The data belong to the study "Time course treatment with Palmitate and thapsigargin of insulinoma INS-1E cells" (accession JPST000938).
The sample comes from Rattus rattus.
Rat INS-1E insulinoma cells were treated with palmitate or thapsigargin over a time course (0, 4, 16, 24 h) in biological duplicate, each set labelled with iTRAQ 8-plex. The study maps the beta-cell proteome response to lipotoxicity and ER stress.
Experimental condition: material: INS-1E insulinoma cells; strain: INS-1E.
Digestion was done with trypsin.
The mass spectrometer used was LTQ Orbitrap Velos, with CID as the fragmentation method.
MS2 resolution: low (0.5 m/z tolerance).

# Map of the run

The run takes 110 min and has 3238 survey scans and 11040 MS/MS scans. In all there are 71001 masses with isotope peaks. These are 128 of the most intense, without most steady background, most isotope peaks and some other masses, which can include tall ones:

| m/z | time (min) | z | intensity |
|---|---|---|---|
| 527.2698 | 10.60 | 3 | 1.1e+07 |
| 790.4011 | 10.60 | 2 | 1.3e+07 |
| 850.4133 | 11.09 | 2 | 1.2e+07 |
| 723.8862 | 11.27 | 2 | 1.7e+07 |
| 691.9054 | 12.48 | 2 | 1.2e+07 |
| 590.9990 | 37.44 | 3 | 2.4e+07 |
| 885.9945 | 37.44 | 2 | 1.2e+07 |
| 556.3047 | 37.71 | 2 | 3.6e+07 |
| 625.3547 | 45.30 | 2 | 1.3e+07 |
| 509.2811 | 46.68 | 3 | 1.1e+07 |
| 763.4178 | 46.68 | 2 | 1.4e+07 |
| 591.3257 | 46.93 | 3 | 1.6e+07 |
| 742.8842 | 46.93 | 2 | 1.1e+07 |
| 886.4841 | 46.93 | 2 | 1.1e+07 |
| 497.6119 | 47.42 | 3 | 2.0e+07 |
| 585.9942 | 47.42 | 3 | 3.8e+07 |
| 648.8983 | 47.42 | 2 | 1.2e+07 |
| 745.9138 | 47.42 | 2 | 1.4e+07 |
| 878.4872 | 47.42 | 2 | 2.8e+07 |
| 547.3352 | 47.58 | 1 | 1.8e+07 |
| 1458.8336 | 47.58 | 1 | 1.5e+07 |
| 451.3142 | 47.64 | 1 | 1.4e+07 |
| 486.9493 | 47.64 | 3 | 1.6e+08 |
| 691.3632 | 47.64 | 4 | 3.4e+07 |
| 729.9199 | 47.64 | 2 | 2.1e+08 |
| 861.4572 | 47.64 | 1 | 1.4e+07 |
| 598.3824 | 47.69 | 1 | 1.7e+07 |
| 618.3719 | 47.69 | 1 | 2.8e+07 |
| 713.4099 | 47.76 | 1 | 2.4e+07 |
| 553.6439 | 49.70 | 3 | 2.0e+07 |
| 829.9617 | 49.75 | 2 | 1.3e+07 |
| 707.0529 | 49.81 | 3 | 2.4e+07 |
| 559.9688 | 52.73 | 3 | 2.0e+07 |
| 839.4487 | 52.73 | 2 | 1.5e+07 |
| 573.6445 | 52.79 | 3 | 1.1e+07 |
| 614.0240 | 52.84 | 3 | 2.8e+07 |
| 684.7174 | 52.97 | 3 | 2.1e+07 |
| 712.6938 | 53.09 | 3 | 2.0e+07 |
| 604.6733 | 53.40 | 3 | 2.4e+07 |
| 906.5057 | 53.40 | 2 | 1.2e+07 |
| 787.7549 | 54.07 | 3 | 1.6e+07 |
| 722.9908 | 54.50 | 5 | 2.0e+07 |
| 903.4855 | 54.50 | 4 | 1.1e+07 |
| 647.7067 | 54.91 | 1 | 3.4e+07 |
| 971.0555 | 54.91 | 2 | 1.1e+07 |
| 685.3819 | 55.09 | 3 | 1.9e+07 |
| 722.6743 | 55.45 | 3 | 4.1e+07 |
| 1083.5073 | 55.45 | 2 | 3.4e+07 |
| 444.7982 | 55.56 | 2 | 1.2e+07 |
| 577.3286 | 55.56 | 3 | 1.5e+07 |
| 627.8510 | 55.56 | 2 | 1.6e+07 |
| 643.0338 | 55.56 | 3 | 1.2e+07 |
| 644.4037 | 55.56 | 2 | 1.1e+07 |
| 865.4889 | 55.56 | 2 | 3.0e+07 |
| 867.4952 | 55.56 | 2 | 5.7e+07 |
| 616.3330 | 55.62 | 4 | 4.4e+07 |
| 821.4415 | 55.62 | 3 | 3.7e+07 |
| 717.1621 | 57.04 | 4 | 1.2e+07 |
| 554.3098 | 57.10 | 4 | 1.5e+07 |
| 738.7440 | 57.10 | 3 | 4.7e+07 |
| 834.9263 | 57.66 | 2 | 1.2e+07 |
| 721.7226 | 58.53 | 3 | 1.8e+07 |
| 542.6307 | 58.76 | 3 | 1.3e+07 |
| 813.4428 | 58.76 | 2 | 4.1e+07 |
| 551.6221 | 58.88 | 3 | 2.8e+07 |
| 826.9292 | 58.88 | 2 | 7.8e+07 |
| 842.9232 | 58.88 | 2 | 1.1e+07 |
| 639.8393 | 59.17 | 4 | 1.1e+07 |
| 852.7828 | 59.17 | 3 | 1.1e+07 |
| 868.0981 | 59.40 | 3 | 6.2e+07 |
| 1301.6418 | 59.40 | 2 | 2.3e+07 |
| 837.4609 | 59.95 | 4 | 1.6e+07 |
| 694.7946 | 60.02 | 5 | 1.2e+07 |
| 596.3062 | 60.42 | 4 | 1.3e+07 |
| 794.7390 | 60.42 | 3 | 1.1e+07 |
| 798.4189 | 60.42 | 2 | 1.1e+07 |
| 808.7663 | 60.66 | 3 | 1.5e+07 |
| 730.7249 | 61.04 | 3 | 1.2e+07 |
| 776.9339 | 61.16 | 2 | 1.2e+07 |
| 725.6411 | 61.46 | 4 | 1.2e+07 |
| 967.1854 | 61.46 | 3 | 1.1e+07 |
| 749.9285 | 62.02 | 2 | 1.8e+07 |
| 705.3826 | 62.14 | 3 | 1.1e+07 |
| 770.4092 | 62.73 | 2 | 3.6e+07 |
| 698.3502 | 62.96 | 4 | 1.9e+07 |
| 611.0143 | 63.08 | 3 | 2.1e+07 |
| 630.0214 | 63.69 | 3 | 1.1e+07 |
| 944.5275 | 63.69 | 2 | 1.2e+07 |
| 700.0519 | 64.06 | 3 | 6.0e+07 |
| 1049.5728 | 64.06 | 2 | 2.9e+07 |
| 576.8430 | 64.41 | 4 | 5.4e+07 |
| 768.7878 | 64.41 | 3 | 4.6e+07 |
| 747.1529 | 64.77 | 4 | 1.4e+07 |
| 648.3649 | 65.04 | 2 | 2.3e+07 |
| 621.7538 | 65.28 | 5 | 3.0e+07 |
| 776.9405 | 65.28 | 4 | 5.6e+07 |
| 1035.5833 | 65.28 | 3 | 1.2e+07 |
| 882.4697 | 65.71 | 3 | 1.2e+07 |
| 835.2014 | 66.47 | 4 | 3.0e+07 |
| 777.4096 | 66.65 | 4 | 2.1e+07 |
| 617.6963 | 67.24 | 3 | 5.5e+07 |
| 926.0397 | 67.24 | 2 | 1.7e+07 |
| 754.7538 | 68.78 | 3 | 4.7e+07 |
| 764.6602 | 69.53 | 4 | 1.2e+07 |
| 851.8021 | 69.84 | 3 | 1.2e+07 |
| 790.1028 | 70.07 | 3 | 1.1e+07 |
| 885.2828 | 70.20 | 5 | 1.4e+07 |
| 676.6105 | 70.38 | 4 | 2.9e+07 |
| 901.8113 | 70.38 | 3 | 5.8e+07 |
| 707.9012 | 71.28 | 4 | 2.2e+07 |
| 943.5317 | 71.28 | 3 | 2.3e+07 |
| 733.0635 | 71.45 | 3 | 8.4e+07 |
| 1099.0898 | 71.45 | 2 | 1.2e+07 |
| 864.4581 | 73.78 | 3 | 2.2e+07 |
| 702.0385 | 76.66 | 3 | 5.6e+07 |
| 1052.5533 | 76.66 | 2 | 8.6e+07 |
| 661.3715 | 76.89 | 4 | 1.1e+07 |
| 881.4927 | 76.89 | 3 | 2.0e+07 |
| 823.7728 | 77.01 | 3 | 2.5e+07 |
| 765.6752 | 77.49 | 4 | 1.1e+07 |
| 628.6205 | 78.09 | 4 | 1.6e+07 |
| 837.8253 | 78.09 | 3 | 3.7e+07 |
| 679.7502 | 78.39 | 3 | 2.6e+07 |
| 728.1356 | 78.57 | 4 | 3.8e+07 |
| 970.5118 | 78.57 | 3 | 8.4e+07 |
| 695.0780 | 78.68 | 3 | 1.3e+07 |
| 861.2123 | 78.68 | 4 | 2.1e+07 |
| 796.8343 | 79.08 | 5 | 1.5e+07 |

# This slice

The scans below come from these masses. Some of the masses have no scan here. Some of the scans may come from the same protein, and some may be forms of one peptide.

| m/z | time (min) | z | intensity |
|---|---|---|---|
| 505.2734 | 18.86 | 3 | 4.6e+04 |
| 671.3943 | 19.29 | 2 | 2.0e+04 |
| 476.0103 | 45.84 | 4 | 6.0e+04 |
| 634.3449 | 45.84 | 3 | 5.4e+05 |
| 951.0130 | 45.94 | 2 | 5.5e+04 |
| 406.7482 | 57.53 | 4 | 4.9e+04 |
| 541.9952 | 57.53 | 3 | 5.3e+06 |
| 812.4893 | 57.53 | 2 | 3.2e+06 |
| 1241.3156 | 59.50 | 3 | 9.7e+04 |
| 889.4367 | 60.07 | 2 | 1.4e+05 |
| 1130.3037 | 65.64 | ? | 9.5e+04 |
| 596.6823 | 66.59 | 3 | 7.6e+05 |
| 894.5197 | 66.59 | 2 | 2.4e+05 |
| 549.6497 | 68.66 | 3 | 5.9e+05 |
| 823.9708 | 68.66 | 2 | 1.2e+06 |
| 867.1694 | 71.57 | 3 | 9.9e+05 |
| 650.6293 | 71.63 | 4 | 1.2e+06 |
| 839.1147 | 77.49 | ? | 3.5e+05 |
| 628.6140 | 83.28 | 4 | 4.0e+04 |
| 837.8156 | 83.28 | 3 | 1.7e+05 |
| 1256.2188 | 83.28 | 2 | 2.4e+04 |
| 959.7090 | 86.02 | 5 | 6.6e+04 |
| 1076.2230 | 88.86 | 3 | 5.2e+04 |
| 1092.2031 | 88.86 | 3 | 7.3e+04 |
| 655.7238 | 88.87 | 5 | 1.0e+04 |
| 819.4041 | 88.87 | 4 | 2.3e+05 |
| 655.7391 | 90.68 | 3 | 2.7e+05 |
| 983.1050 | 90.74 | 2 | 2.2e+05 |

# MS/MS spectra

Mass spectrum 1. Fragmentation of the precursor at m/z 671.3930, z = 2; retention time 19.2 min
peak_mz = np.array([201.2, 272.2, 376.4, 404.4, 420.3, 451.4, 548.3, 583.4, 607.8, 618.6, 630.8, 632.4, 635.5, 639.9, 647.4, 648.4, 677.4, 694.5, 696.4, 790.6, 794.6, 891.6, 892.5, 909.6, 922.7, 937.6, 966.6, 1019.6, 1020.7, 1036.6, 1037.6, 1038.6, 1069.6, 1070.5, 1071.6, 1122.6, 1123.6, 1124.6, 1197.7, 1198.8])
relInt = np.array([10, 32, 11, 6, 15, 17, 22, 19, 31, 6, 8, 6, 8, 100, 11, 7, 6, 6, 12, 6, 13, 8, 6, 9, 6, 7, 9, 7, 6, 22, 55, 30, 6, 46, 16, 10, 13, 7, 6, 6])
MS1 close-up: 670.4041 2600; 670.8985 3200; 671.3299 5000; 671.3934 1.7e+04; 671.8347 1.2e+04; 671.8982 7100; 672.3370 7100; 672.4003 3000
Best hit: no peptide assigned

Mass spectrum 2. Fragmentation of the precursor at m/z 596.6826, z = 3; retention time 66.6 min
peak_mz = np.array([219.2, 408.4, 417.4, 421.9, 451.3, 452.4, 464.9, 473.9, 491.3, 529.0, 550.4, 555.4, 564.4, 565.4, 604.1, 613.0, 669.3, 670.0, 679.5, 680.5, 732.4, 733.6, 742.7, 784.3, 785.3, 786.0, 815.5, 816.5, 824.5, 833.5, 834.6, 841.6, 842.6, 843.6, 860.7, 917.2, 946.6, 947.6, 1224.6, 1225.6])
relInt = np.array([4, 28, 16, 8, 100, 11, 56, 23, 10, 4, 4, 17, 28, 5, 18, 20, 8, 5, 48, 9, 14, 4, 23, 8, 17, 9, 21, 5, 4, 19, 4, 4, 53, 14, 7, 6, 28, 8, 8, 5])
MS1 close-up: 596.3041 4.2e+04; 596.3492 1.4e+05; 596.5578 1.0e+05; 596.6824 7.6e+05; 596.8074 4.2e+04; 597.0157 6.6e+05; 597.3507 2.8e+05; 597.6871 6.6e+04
Best hit: [iTRAQ8plex]-GEIQTLYDLK[iTRAQ8plex], very high
From: Follistatin-like 4 (Fstl4, A0A8I5ZYD0, Rattus norvegicus)
Fragment annotation:
408.4	b5-18(2+)
417.4	b5(2+)
421.9	y4(2+)
451.3	y1
452.4	y1+i
464.9	b6-18(2+)
473.9	b6(2+)
491.3	b2
529.0	y6(2+)
555.4	b7(2+)
564.4	y2
565.4	y2+i
604.1	b8-18(2+)
613.0	b8(2+)
669.3	b9(2+)
679.5	y3
680.5	y3+i
732.4	b4
733.6	b4+i
815.5	b5-18
816.5	b5-18+i
824.5	y4-18
833.5	b5
834.6	b5+i
842.6	y4
843.6	y4+i
946.6	b6
947.6	b6+i
1224.6	b8
1225.6	b8+i

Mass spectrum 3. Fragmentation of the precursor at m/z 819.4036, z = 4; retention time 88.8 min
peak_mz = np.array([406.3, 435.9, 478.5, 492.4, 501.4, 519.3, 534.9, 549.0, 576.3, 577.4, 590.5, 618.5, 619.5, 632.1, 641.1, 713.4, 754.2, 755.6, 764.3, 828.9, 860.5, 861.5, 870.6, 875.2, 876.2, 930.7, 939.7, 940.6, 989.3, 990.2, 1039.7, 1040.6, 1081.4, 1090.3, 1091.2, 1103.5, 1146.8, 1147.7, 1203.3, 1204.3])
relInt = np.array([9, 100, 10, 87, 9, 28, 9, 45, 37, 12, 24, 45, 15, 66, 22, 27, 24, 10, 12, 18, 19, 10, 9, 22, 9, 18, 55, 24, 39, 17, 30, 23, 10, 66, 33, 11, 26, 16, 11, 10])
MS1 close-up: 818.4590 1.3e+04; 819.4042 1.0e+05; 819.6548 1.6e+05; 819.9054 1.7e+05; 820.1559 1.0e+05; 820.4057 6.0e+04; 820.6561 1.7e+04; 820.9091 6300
Best hit: [iTRAQ8plex]-TIVHDLLTTVEELC[Carbamidomethyl]DQNEFHGSQER, very high
From: TSC complex subunit 2 (Tsc2, A0A0G2JSL4, Rattus norvegicus)
Fragment annotation:
406.3	b1
435.9	b5(2+)
492.4	b6(2+)
501.4	b2-18 or y4-18
519.3	y4
549.0	b7(2+)
576.3	y5
577.4	y5+i
590.5	a3
618.5	b3
619.5	b3+i
713.4	y6
754.2	y12(2+)
755.6	b4
764.3	b11(2+)
828.9	b12(2+)
860.5	y7
861.5	y7+i
870.6	b5
875.2	y14(2+)
930.7	y15-18(2+)
939.7	y15(2+)
989.3	y16(2+)
1039.7	y17(2+)
1090.3	y18(2+)
1103.5	y9
1146.8	y19(2+)
1203.3	y20(2+)

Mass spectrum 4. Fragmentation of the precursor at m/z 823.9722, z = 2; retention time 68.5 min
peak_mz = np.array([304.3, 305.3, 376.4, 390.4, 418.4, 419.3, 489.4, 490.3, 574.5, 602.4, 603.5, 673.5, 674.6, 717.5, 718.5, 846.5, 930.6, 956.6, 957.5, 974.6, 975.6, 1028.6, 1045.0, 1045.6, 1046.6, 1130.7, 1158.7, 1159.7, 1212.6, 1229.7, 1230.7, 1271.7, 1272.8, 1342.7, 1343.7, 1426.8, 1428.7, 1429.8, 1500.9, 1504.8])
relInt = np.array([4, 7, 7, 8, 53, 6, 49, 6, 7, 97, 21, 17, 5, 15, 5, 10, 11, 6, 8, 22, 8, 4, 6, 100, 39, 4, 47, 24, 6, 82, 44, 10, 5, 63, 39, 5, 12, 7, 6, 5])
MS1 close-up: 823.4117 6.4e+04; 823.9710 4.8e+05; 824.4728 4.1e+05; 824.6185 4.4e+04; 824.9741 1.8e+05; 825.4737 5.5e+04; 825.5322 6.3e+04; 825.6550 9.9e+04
Best hit: [iTRAQ8plex]-LALAQEDLISNR, very high
From: Early endosome antigen 1 (Eea1, A0A8I6AIN6, Rattus norvegicus)
Fragment annotation:
376.4	y3
390.4	a1
418.4	b1
419.3	b1+i
489.4	y4 or b2
574.5	a3
602.4	y5
603.5	y5+i
673.5	b4
674.6	b4+i
717.5	y6
718.5	y6+i
846.5	y7
930.6	b6
956.6	y8-18
957.5	y8-17
974.6	y8
975.6	y8+i
1045.6	y9
1046.6	y9+i
1130.7	a8
1158.7	y10
1159.7	y10+i
1212.6	y11-17
1229.7	y11
1230.7	y11+i
1271.7	b9
1272.8	b9+i

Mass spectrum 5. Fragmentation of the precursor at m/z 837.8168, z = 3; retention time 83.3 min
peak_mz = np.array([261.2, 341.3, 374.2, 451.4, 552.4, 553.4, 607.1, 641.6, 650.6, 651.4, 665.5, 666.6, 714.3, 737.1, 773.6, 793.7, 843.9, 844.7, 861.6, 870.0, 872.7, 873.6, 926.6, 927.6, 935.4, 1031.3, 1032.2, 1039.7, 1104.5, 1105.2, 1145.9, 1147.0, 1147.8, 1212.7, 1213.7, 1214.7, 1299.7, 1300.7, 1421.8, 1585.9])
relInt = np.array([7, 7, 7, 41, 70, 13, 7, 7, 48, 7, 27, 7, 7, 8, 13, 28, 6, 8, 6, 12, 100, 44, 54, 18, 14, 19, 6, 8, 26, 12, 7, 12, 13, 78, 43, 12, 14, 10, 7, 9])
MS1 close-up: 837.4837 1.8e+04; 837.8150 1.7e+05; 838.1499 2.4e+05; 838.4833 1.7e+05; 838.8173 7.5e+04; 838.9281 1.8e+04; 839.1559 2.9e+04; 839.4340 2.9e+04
Best hit: [iTRAQ8plex]-IIELVPDGAPYITC[Carbamidomethyl]ITK[iTRAQ8plex], very high
From: Sodium/potassium-transporting ATPase subunit beta-3 (Atp1b3, Q63377, Rattus norvegicus)
Fragment annotation:
451.4	y1
552.4	y2
553.4	y2+i
607.1	b9(2+)
641.6	y8-18(2+)
650.6	y8(2+)
665.5	y3
666.6	y3+i
714.3	y10(2+)
737.1	b11(2+)
773.6	b4
793.7	b12(2+)
843.9	b13(2+)
870.0	y13(2+)
872.7	b5
873.6	b5+i
926.6	y5
927.6	y5+i
1031.3	b16(2+)
1039.7	y6
1212.7	b9
1213.7	b9+i
1299.7	y8
1300.7	y8+i
1585.9	b12

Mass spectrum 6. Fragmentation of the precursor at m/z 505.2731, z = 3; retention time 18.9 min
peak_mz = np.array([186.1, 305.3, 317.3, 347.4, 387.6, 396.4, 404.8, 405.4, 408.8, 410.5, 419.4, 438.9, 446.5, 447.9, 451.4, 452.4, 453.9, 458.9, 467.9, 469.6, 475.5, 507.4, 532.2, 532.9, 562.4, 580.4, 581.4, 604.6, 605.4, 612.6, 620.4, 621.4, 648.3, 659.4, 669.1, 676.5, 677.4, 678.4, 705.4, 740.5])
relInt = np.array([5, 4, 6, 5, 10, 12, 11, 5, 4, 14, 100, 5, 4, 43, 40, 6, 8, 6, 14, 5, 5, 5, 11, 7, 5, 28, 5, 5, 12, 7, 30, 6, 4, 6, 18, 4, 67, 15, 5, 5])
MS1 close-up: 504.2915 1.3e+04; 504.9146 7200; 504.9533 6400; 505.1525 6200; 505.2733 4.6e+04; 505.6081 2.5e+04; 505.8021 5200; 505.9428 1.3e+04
Best hit: [iTRAQ8plex]-SDLGPC[Carbamidomethyl]EK[iTRAQ8plex], very high
From: Luc7-like protein (Luc7l3, D3ZFB2, Rattus norvegicus)
Fragment annotation:
387.6	b5(2+)
410.5	y4-18(2+)
419.4	y4(2+)
447.9	y5(2+)
451.4	y1
452.4	y1+i
467.9	b6(2+)
507.4	b2
532.2	b7(2+)
580.4	y2
581.4	y2+i
620.4	b3
621.4	b3+i
659.4	b4-18
677.4	b4
678.4	b4+i
740.5	y3

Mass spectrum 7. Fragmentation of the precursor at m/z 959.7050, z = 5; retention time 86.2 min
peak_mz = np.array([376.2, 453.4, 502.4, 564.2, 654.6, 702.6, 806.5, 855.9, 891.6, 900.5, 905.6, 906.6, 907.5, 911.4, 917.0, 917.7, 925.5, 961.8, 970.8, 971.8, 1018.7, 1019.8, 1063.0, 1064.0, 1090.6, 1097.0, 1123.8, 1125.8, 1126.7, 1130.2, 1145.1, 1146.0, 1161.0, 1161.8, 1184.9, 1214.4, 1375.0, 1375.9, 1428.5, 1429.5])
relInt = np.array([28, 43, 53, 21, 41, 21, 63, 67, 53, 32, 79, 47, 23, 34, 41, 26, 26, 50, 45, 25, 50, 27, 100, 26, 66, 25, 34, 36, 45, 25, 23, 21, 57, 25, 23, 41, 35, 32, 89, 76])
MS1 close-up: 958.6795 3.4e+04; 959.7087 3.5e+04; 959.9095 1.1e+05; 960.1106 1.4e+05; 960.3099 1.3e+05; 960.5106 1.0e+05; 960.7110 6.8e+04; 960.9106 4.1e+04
Best hit: no reliable match

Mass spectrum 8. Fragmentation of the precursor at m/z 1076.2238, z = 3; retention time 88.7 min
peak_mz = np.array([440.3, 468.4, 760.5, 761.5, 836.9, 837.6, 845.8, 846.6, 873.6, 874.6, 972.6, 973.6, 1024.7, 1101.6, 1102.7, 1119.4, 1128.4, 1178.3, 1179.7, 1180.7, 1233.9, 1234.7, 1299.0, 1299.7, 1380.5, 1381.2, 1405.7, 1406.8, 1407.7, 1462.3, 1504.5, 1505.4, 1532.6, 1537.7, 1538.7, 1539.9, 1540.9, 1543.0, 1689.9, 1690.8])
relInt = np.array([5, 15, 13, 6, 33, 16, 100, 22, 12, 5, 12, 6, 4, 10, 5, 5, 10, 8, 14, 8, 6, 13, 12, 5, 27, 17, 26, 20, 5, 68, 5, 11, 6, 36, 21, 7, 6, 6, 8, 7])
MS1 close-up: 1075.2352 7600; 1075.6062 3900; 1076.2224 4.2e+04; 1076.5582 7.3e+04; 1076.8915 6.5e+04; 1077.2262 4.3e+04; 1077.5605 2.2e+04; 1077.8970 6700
Best hit: [iTRAQ8plex]-YYELVESYADQRPESSLLNLITYR, high
From: TSC complex subunit 2 (Tsc2, A0A0G2JSL4, Rattus norvegicus)
Fragment annotation:
440.3	a1
468.4	b1
760.5	b3
836.9	y14-18(2+) or y14-17(2+)
845.8	y14(2+)
873.6	b4
972.6	b5
973.6	b5+i
1024.7	b14(2+)
1101.6	b6
1119.4	y19-18(2+)
1128.4	y19(2+)
1179.7	y10
1180.7	y10+i
1299.0	y22(2+)
1380.5	y23(2+)
1405.7	y12
1406.8	y12+i
1537.7	b10
1538.7	b10+i
1689.9	y14
1690.8	y14+i

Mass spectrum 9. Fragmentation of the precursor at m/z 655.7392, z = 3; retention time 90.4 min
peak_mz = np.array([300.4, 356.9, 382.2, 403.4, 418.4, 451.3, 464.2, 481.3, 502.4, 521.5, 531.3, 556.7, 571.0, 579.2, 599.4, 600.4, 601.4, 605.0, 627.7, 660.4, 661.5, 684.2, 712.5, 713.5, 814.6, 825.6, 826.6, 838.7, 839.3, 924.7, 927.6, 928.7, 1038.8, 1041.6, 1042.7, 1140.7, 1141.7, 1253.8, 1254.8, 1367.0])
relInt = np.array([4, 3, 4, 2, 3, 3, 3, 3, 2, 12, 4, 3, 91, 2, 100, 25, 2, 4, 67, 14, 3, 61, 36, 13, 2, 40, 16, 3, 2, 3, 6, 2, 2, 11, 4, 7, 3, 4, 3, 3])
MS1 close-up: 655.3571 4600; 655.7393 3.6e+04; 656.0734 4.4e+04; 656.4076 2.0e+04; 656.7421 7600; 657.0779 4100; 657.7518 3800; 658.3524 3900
Best hit: [iTRAQ8plex]-ILEPGLNVLIPVLDR, very high
From: Stomatin-like protein 2, mitochondrial (Stoml2, Q4FZT0, Rattus norvegicus)
Fragment annotation:
300.4	y5(2+)
356.9	y6(2+)
403.4	y3
418.4	b1
502.4	y4
521.5	b7(2+)
531.3	b2
571.0	b8(2+)
599.4	y5
600.4	y5+i
605.0	y11(2+)
627.7	b9(2+)
660.4	b3
661.5	b3+i
684.2	b10(2+)
712.5	y6
713.5	y6+i
814.6	b5
825.6	y7
826.6	y7+i
838.7	b13(2+)
924.7	y8
927.6	b6
928.7	b6+i
1038.8	y9
1041.6	b7
1042.7	b7+i
1140.7	b8
1141.7	b8+i
1253.8	b9
1254.8	b9+i
1367.0	b10

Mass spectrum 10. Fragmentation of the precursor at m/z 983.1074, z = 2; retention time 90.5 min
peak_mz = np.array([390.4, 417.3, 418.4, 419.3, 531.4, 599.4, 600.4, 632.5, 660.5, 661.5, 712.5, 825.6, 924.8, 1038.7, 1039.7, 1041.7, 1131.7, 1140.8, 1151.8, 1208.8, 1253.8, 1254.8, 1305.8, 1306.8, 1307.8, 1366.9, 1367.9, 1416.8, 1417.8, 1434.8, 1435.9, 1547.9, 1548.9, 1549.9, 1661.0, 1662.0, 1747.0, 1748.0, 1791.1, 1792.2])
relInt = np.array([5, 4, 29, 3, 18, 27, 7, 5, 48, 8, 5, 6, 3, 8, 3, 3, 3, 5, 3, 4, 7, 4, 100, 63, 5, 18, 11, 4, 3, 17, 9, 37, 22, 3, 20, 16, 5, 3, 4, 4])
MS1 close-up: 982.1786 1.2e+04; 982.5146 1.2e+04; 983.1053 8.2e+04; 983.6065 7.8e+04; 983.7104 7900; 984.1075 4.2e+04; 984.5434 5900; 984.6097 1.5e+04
The same neutral mass as scan 9, in a different charge state and at about the same time. Shared peaks include scan 9's b8, b9, b10, y5, y6, y7, y8 and y9.
Best hit: [iTRAQ8plex]-ILEPGLNVLIPVLDR, very high
From: Stomatin-like protein 2, mitochondrial (Stoml2, Q4FZT0, Rattus norvegicus)
Fragment annotation:
390.4	a1
418.4	b1
419.3	b1+i
531.4	b2
599.4	y5
600.4	y5+i
632.5	a3
660.5	b3
661.5	b3+i
712.5	y6
825.6	y7
924.8	y8
1038.7	y9
1039.7	y9+i
1041.7	b7
1140.8	b8
1151.8	y10
1208.8	y11
1253.8	b9
1254.8	b9+i
1305.8	y12
1306.8	y12+i
1366.9	b10
1367.9	b10+i
1416.8	y13-18
1434.8	y13
1435.9	y13+i
1547.9	y14
1548.9	y14+i
1791.1	b14
1792.2	b14+i

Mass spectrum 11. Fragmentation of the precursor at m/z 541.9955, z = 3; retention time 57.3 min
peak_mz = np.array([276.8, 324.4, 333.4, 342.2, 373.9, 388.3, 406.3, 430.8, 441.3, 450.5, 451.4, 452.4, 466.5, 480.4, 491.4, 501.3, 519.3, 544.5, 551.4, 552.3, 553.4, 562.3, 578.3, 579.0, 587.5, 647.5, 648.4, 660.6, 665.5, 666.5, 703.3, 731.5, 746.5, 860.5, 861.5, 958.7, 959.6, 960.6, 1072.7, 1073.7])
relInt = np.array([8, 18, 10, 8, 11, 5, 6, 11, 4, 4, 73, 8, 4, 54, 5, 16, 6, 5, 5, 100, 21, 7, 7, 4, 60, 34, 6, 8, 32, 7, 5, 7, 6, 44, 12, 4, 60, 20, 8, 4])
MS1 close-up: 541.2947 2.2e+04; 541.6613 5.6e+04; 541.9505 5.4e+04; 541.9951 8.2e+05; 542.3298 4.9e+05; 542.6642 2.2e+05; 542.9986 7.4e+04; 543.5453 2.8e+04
Best hit: [iTRAQ8plex]-TLPDEVLTK[iTRAQ8plex], very high
From: Apoptosis inhibitor 5 (Api5, B1WC49, Rattus norvegicus)
Fragment annotation:
276.8	y2(2+)
333.4	y3(2+)
373.9	y4-18(2+)
406.3	b1
430.8	b5(2+)
451.4	y1
452.4	y1+i
480.4	b6(2+)
491.4	a2
501.3	b2-18
519.3	b2
544.5	y7-18(2+)
552.3	y2
578.3	b8-18(2+)
587.5	b8(2+)
647.5	y3-18
665.5	y3
666.5	y3+i
731.5	b4
860.5	b5
861.5	b5+i
959.6	b6
960.6	b6+i
1072.7	b7
1073.7	b7+i

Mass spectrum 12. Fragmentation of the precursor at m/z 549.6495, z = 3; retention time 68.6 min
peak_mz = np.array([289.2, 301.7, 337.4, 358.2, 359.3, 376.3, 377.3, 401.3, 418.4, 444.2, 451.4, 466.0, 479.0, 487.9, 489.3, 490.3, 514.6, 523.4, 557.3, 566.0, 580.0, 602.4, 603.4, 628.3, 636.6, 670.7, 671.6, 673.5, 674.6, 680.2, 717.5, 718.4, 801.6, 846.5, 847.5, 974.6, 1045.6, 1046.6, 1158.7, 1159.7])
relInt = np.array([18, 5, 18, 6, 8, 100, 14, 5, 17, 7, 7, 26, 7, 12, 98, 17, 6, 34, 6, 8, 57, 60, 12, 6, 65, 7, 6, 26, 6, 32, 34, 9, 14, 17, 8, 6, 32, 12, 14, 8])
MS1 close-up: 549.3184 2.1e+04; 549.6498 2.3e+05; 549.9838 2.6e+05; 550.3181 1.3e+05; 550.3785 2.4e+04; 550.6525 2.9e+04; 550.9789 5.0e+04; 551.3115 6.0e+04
Same neutral mass as scan 4, in a different charge state and at about the same time. The peaks in common include that scan's b1, b4, y3, y5, y6, y7, y8 and y10.
Best hit: [iTRAQ8plex]-LALAQEDLISNR, very high
From: Early endosome antigen 1 (Eea1, A0A8I6AIN6, Rattus norvegicus)
Fragment annotation:
289.2	y2
337.4	b4(2+)
358.2	y3-18
376.3	y3
377.3	y3+i
418.4	b1
466.0	b6(2+)
479.0	y8-18(2+)
487.9	y8(2+)
489.3	y4
490.3	y4+i
523.4	y9(2+) or b7(2+)
580.0	y10(2+) or b8(2+)
602.4	y5
603.4	y5+i
636.6	b9(2+)
673.5	b4
674.6	b4+i
680.2	b10(2+)
717.5	y6
718.4	y6+i
801.6	b5
846.5	y7
847.5	y7+i
974.6	y8
1045.6	y9 or b7
1158.7	y10
1159.7	y10+i

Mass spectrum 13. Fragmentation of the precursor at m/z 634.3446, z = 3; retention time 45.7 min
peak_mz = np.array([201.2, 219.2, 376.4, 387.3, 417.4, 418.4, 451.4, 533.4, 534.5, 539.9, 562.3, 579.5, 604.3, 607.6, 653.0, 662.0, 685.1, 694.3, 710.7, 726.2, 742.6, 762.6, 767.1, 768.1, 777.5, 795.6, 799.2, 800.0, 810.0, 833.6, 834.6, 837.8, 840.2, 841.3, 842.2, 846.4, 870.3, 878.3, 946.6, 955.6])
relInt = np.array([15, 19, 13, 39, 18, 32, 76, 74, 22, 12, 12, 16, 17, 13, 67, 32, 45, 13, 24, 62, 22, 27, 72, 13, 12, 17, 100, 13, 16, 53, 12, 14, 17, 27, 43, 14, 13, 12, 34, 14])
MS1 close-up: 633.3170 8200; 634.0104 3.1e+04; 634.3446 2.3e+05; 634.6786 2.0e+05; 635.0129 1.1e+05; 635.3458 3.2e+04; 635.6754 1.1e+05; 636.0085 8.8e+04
Best hit: [iTRAQ8plex]-ASEGIALC[Carbamidomethyl]DTQK[iTRAQ8plex], very high
From: 12S rRNA N(4)-cytidine methyltransferase METTL15 (Mettl15, A6HNZ7, Rattus norvegicus)
Fragment annotation:
376.4	b1
417.4	b6(2+)
451.4	y1
579.5	y2
653.0	b10-18(2+)
662.0	b10(2+)
726.2	b11(2+)
762.6	b5
777.5	y4-18
795.6	y4
833.6	b6
834.6	b6+i
946.6	b7
955.6	y5

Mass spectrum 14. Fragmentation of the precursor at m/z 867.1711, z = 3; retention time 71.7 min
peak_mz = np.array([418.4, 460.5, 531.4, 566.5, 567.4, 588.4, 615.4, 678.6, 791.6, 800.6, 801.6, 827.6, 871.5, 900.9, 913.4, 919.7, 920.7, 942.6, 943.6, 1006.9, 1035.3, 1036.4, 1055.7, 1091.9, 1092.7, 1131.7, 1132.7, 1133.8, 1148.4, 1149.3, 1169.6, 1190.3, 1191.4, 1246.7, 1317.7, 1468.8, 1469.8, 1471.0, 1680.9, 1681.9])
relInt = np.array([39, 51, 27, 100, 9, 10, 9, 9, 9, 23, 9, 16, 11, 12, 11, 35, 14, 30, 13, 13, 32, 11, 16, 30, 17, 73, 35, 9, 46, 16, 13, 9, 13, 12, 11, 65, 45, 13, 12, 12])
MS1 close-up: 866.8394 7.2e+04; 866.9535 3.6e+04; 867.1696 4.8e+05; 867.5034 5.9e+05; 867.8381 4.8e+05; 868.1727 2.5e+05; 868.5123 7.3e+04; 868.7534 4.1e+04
Best hit: [iTRAQ8plex]-LLGPDAAINLADPDGALAK[iTRAQ8plex]R, very high
From: Dynactin subunit 2 (Dctn2, Q6AYH5, Rattus norvegicus)
Fragment annotation:
418.4	b1
460.5	y6(2+)
531.4	b2
566.5	y8(2+)
588.4	b3
678.6	y3
791.6	y4
800.6	b5
801.6	b5+i
871.5	b6
900.9	y15(2+)
919.7	y6
920.7	y6+i
942.6	b7
943.6	b7+i
1006.9	y17(2+)
1035.3	y18(2+)
1055.7	b8
1091.9	y19(2+)
1131.7	y8
1132.7	y8+i
1169.6	b9
1246.7	y9
1317.7	y10
1468.8	b12
1469.8	b12+i
1680.9	b14
1681.9	b14+i

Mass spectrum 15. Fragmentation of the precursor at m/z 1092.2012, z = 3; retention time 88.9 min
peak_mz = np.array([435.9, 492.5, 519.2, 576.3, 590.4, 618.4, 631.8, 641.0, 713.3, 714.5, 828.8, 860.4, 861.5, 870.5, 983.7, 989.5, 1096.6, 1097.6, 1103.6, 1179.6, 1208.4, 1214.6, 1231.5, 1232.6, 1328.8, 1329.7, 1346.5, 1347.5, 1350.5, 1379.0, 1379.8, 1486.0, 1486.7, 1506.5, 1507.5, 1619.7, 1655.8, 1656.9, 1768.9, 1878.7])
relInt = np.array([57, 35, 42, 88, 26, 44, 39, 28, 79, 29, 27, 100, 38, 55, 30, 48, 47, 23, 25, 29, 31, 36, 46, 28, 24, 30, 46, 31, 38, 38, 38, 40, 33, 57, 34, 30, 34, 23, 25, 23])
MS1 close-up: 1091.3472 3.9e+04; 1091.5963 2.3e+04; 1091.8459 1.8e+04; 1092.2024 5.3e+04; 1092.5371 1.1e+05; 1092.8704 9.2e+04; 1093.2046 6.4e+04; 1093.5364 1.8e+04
Same neutral mass as scan 3, at another charge and at about the same time. Shared peaks include that scan's b5(2+), b6(2+), b12(2+), y4, y5, y6, y7 and y9.
Best hit: [iTRAQ8plex]-TIVHDLLTTVEELC[Carbamidomethyl]DQNEFHGSQER, very high
From: TSC complex subunit 2 (Tsc2, A0A0G2JSL4, Rattus norvegicus)
Fragment annotation:
435.9	b5(2+)
492.5	b6(2+)
519.2	y4
576.3	y5
590.4	a3
618.4	b3
641.0	b9-18(2+)
713.3	y6
714.5	y6+i
828.8	b12(2+)
860.4	y7
861.5	y7+i
870.5	b5
989.5	y8
1096.6	b7
1097.6	b7+i
1103.6	y9
1179.6	b8-18
1208.4	b18(2+)
1231.5	y10
1232.6	y10+i
1346.5	y11
1347.5	y11+i
1350.5	b20(2+)
1379.0	b21(2+) or y23(2+)
1506.5	y12
1507.5	y12+i
1619.7	y13
1655.8	b12
1656.9	b12+i
1768.9	b13

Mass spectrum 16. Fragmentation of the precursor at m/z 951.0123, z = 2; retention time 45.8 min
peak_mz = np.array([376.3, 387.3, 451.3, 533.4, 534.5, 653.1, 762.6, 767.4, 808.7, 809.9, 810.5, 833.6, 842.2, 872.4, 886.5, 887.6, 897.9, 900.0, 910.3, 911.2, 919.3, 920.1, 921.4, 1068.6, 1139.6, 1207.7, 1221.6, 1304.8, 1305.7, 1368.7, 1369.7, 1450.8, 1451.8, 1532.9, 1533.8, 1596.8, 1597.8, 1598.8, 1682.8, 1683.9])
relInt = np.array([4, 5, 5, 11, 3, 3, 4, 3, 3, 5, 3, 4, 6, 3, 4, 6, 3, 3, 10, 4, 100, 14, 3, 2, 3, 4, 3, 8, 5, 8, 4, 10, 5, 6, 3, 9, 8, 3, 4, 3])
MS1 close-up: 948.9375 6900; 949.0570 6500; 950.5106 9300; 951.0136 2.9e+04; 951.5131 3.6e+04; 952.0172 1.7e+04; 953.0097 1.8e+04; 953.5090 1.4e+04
The same neutral mass as scan 13, in a different charge state and at about the same time. Shared peaks include scan 13's b1, b5, b6 and y1.
Best hit: [iTRAQ8plex]-ASEGIALC[Carbamidomethyl]DTQK[iTRAQ8plex], high
From: 12S rRNA N(4)-cytidine methyltransferase METTL15 (Mettl15, A6HNZ7, Rattus norvegicus)
Fragment annotation:
376.3	b1
451.3	y1
762.6	b5
833.6	b6
1068.6	y6
1139.6	y7
1221.6	b9
1304.8	b10-18
1305.7	b10-18+i
1450.8	b11
1451.8	b11+i

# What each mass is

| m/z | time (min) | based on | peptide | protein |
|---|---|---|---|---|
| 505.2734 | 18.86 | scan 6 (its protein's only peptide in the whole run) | [iTRAQ8plex]-SDLGPC[Carbamidomethyl]EK[iTRAQ8plex] | Luc7l3 (rests on one peptide) |
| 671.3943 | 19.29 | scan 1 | unknown | - |
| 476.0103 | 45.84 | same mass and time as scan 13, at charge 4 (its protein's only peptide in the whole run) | [iTRAQ8plex]-ASEGIALC[Carbamidomethyl]DTQK[iTRAQ8plex] | Mettl15 (rests on one peptide) |
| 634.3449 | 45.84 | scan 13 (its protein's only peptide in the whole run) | [iTRAQ8plex]-ASEGIALC[Carbamidomethyl]DTQK[iTRAQ8plex] | Mettl15 (rests on one peptide) |
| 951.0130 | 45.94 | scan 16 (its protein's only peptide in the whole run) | [iTRAQ8plex]-ASEGIALC[Carbamidomethyl]DTQK[iTRAQ8plex] | Mettl15 (rests on one peptide) |
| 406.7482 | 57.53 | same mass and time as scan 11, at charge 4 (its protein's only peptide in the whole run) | [iTRAQ8plex]-TLPDEVLTK[iTRAQ8plex] | Api5 (rests on one peptide) |
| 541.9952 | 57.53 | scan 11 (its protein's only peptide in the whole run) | [iTRAQ8plex]-TLPDEVLTK[iTRAQ8plex] | Api5 (rests on one peptide) |
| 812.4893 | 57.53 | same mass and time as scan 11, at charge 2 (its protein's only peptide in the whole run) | [iTRAQ8plex]-TLPDEVLTK[iTRAQ8plex] | Api5 (rests on one peptide) |
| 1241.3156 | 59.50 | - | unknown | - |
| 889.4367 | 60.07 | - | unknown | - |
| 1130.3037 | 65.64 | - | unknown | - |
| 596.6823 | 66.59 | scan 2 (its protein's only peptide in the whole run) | [iTRAQ8plex]-GEIQTLYDLK[iTRAQ8plex] | Fstl4 (rests on one peptide) |
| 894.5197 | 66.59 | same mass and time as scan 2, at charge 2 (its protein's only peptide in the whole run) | [iTRAQ8plex]-GEIQTLYDLK[iTRAQ8plex] | Fstl4 (rests on one peptide) |
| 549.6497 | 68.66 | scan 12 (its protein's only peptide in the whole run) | [iTRAQ8plex]-LALAQEDLISNR | Eea1 (rests on one peptide) |
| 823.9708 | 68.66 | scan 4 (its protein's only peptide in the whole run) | [iTRAQ8plex]-LALAQEDLISNR | Eea1 (rests on one peptide) |
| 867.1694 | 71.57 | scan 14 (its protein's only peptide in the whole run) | [iTRAQ8plex]-LLGPDAAINLADPDGALAK[iTRAQ8plex]R | Dctn2 (rests on one peptide) |
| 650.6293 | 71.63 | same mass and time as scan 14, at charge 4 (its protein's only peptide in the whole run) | [iTRAQ8plex]-LLGPDAAINLADPDGALAK[iTRAQ8plex]R | Dctn2 (rests on one peptide) |
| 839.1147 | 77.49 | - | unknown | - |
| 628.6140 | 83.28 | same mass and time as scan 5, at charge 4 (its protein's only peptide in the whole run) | [iTRAQ8plex]-IIELVPDGAPYITC[Carbamidomethyl]ITK[iTRAQ8plex] | Atp1b3 (rests on one peptide) |
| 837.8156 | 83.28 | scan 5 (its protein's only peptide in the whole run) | [iTRAQ8plex]-IIELVPDGAPYITC[Carbamidomethyl]ITK[iTRAQ8plex] | Atp1b3 (rests on one peptide) |
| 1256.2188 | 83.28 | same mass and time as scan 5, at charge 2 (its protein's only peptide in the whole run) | [iTRAQ8plex]-IIELVPDGAPYITC[Carbamidomethyl]ITK[iTRAQ8plex] | Atp1b3 (rests on one peptide) |
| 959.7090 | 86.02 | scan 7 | unknown | - |
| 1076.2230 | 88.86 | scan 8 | [iTRAQ8plex]-YYELVESYADQRPESSLLNLITYR | Tsc2 |
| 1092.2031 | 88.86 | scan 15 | [iTRAQ8plex]-TIVHDLLTTVEELC[Carbamidomethyl]DQNEFHGSQER | Tsc2 |
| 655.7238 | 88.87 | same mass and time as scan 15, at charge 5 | [iTRAQ8plex]-TIVHDLLTTVEELC[Carbamidomethyl]DQNEFHGSQER | Tsc2 |
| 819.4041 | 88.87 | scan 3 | [iTRAQ8plex]-TIVHDLLTTVEELC[Carbamidomethyl]DQNEFHGSQER | Tsc2 |
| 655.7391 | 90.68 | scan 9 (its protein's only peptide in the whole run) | [iTRAQ8plex]-ILEPGLNVLIPVLDR | Stoml2 (rests on one peptide) |
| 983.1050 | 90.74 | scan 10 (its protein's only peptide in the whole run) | [iTRAQ8plex]-ILEPGLNVLIPVLDR | Stoml2 (rests on one peptide) |

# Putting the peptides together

- Scans 3, 8 and 15: 2 peptides of TSC complex subunit 2 (Tsc2, A0A0G2JSL4, Rattus norvegicus). These scans cover residues 462-510 of its 1888 residues.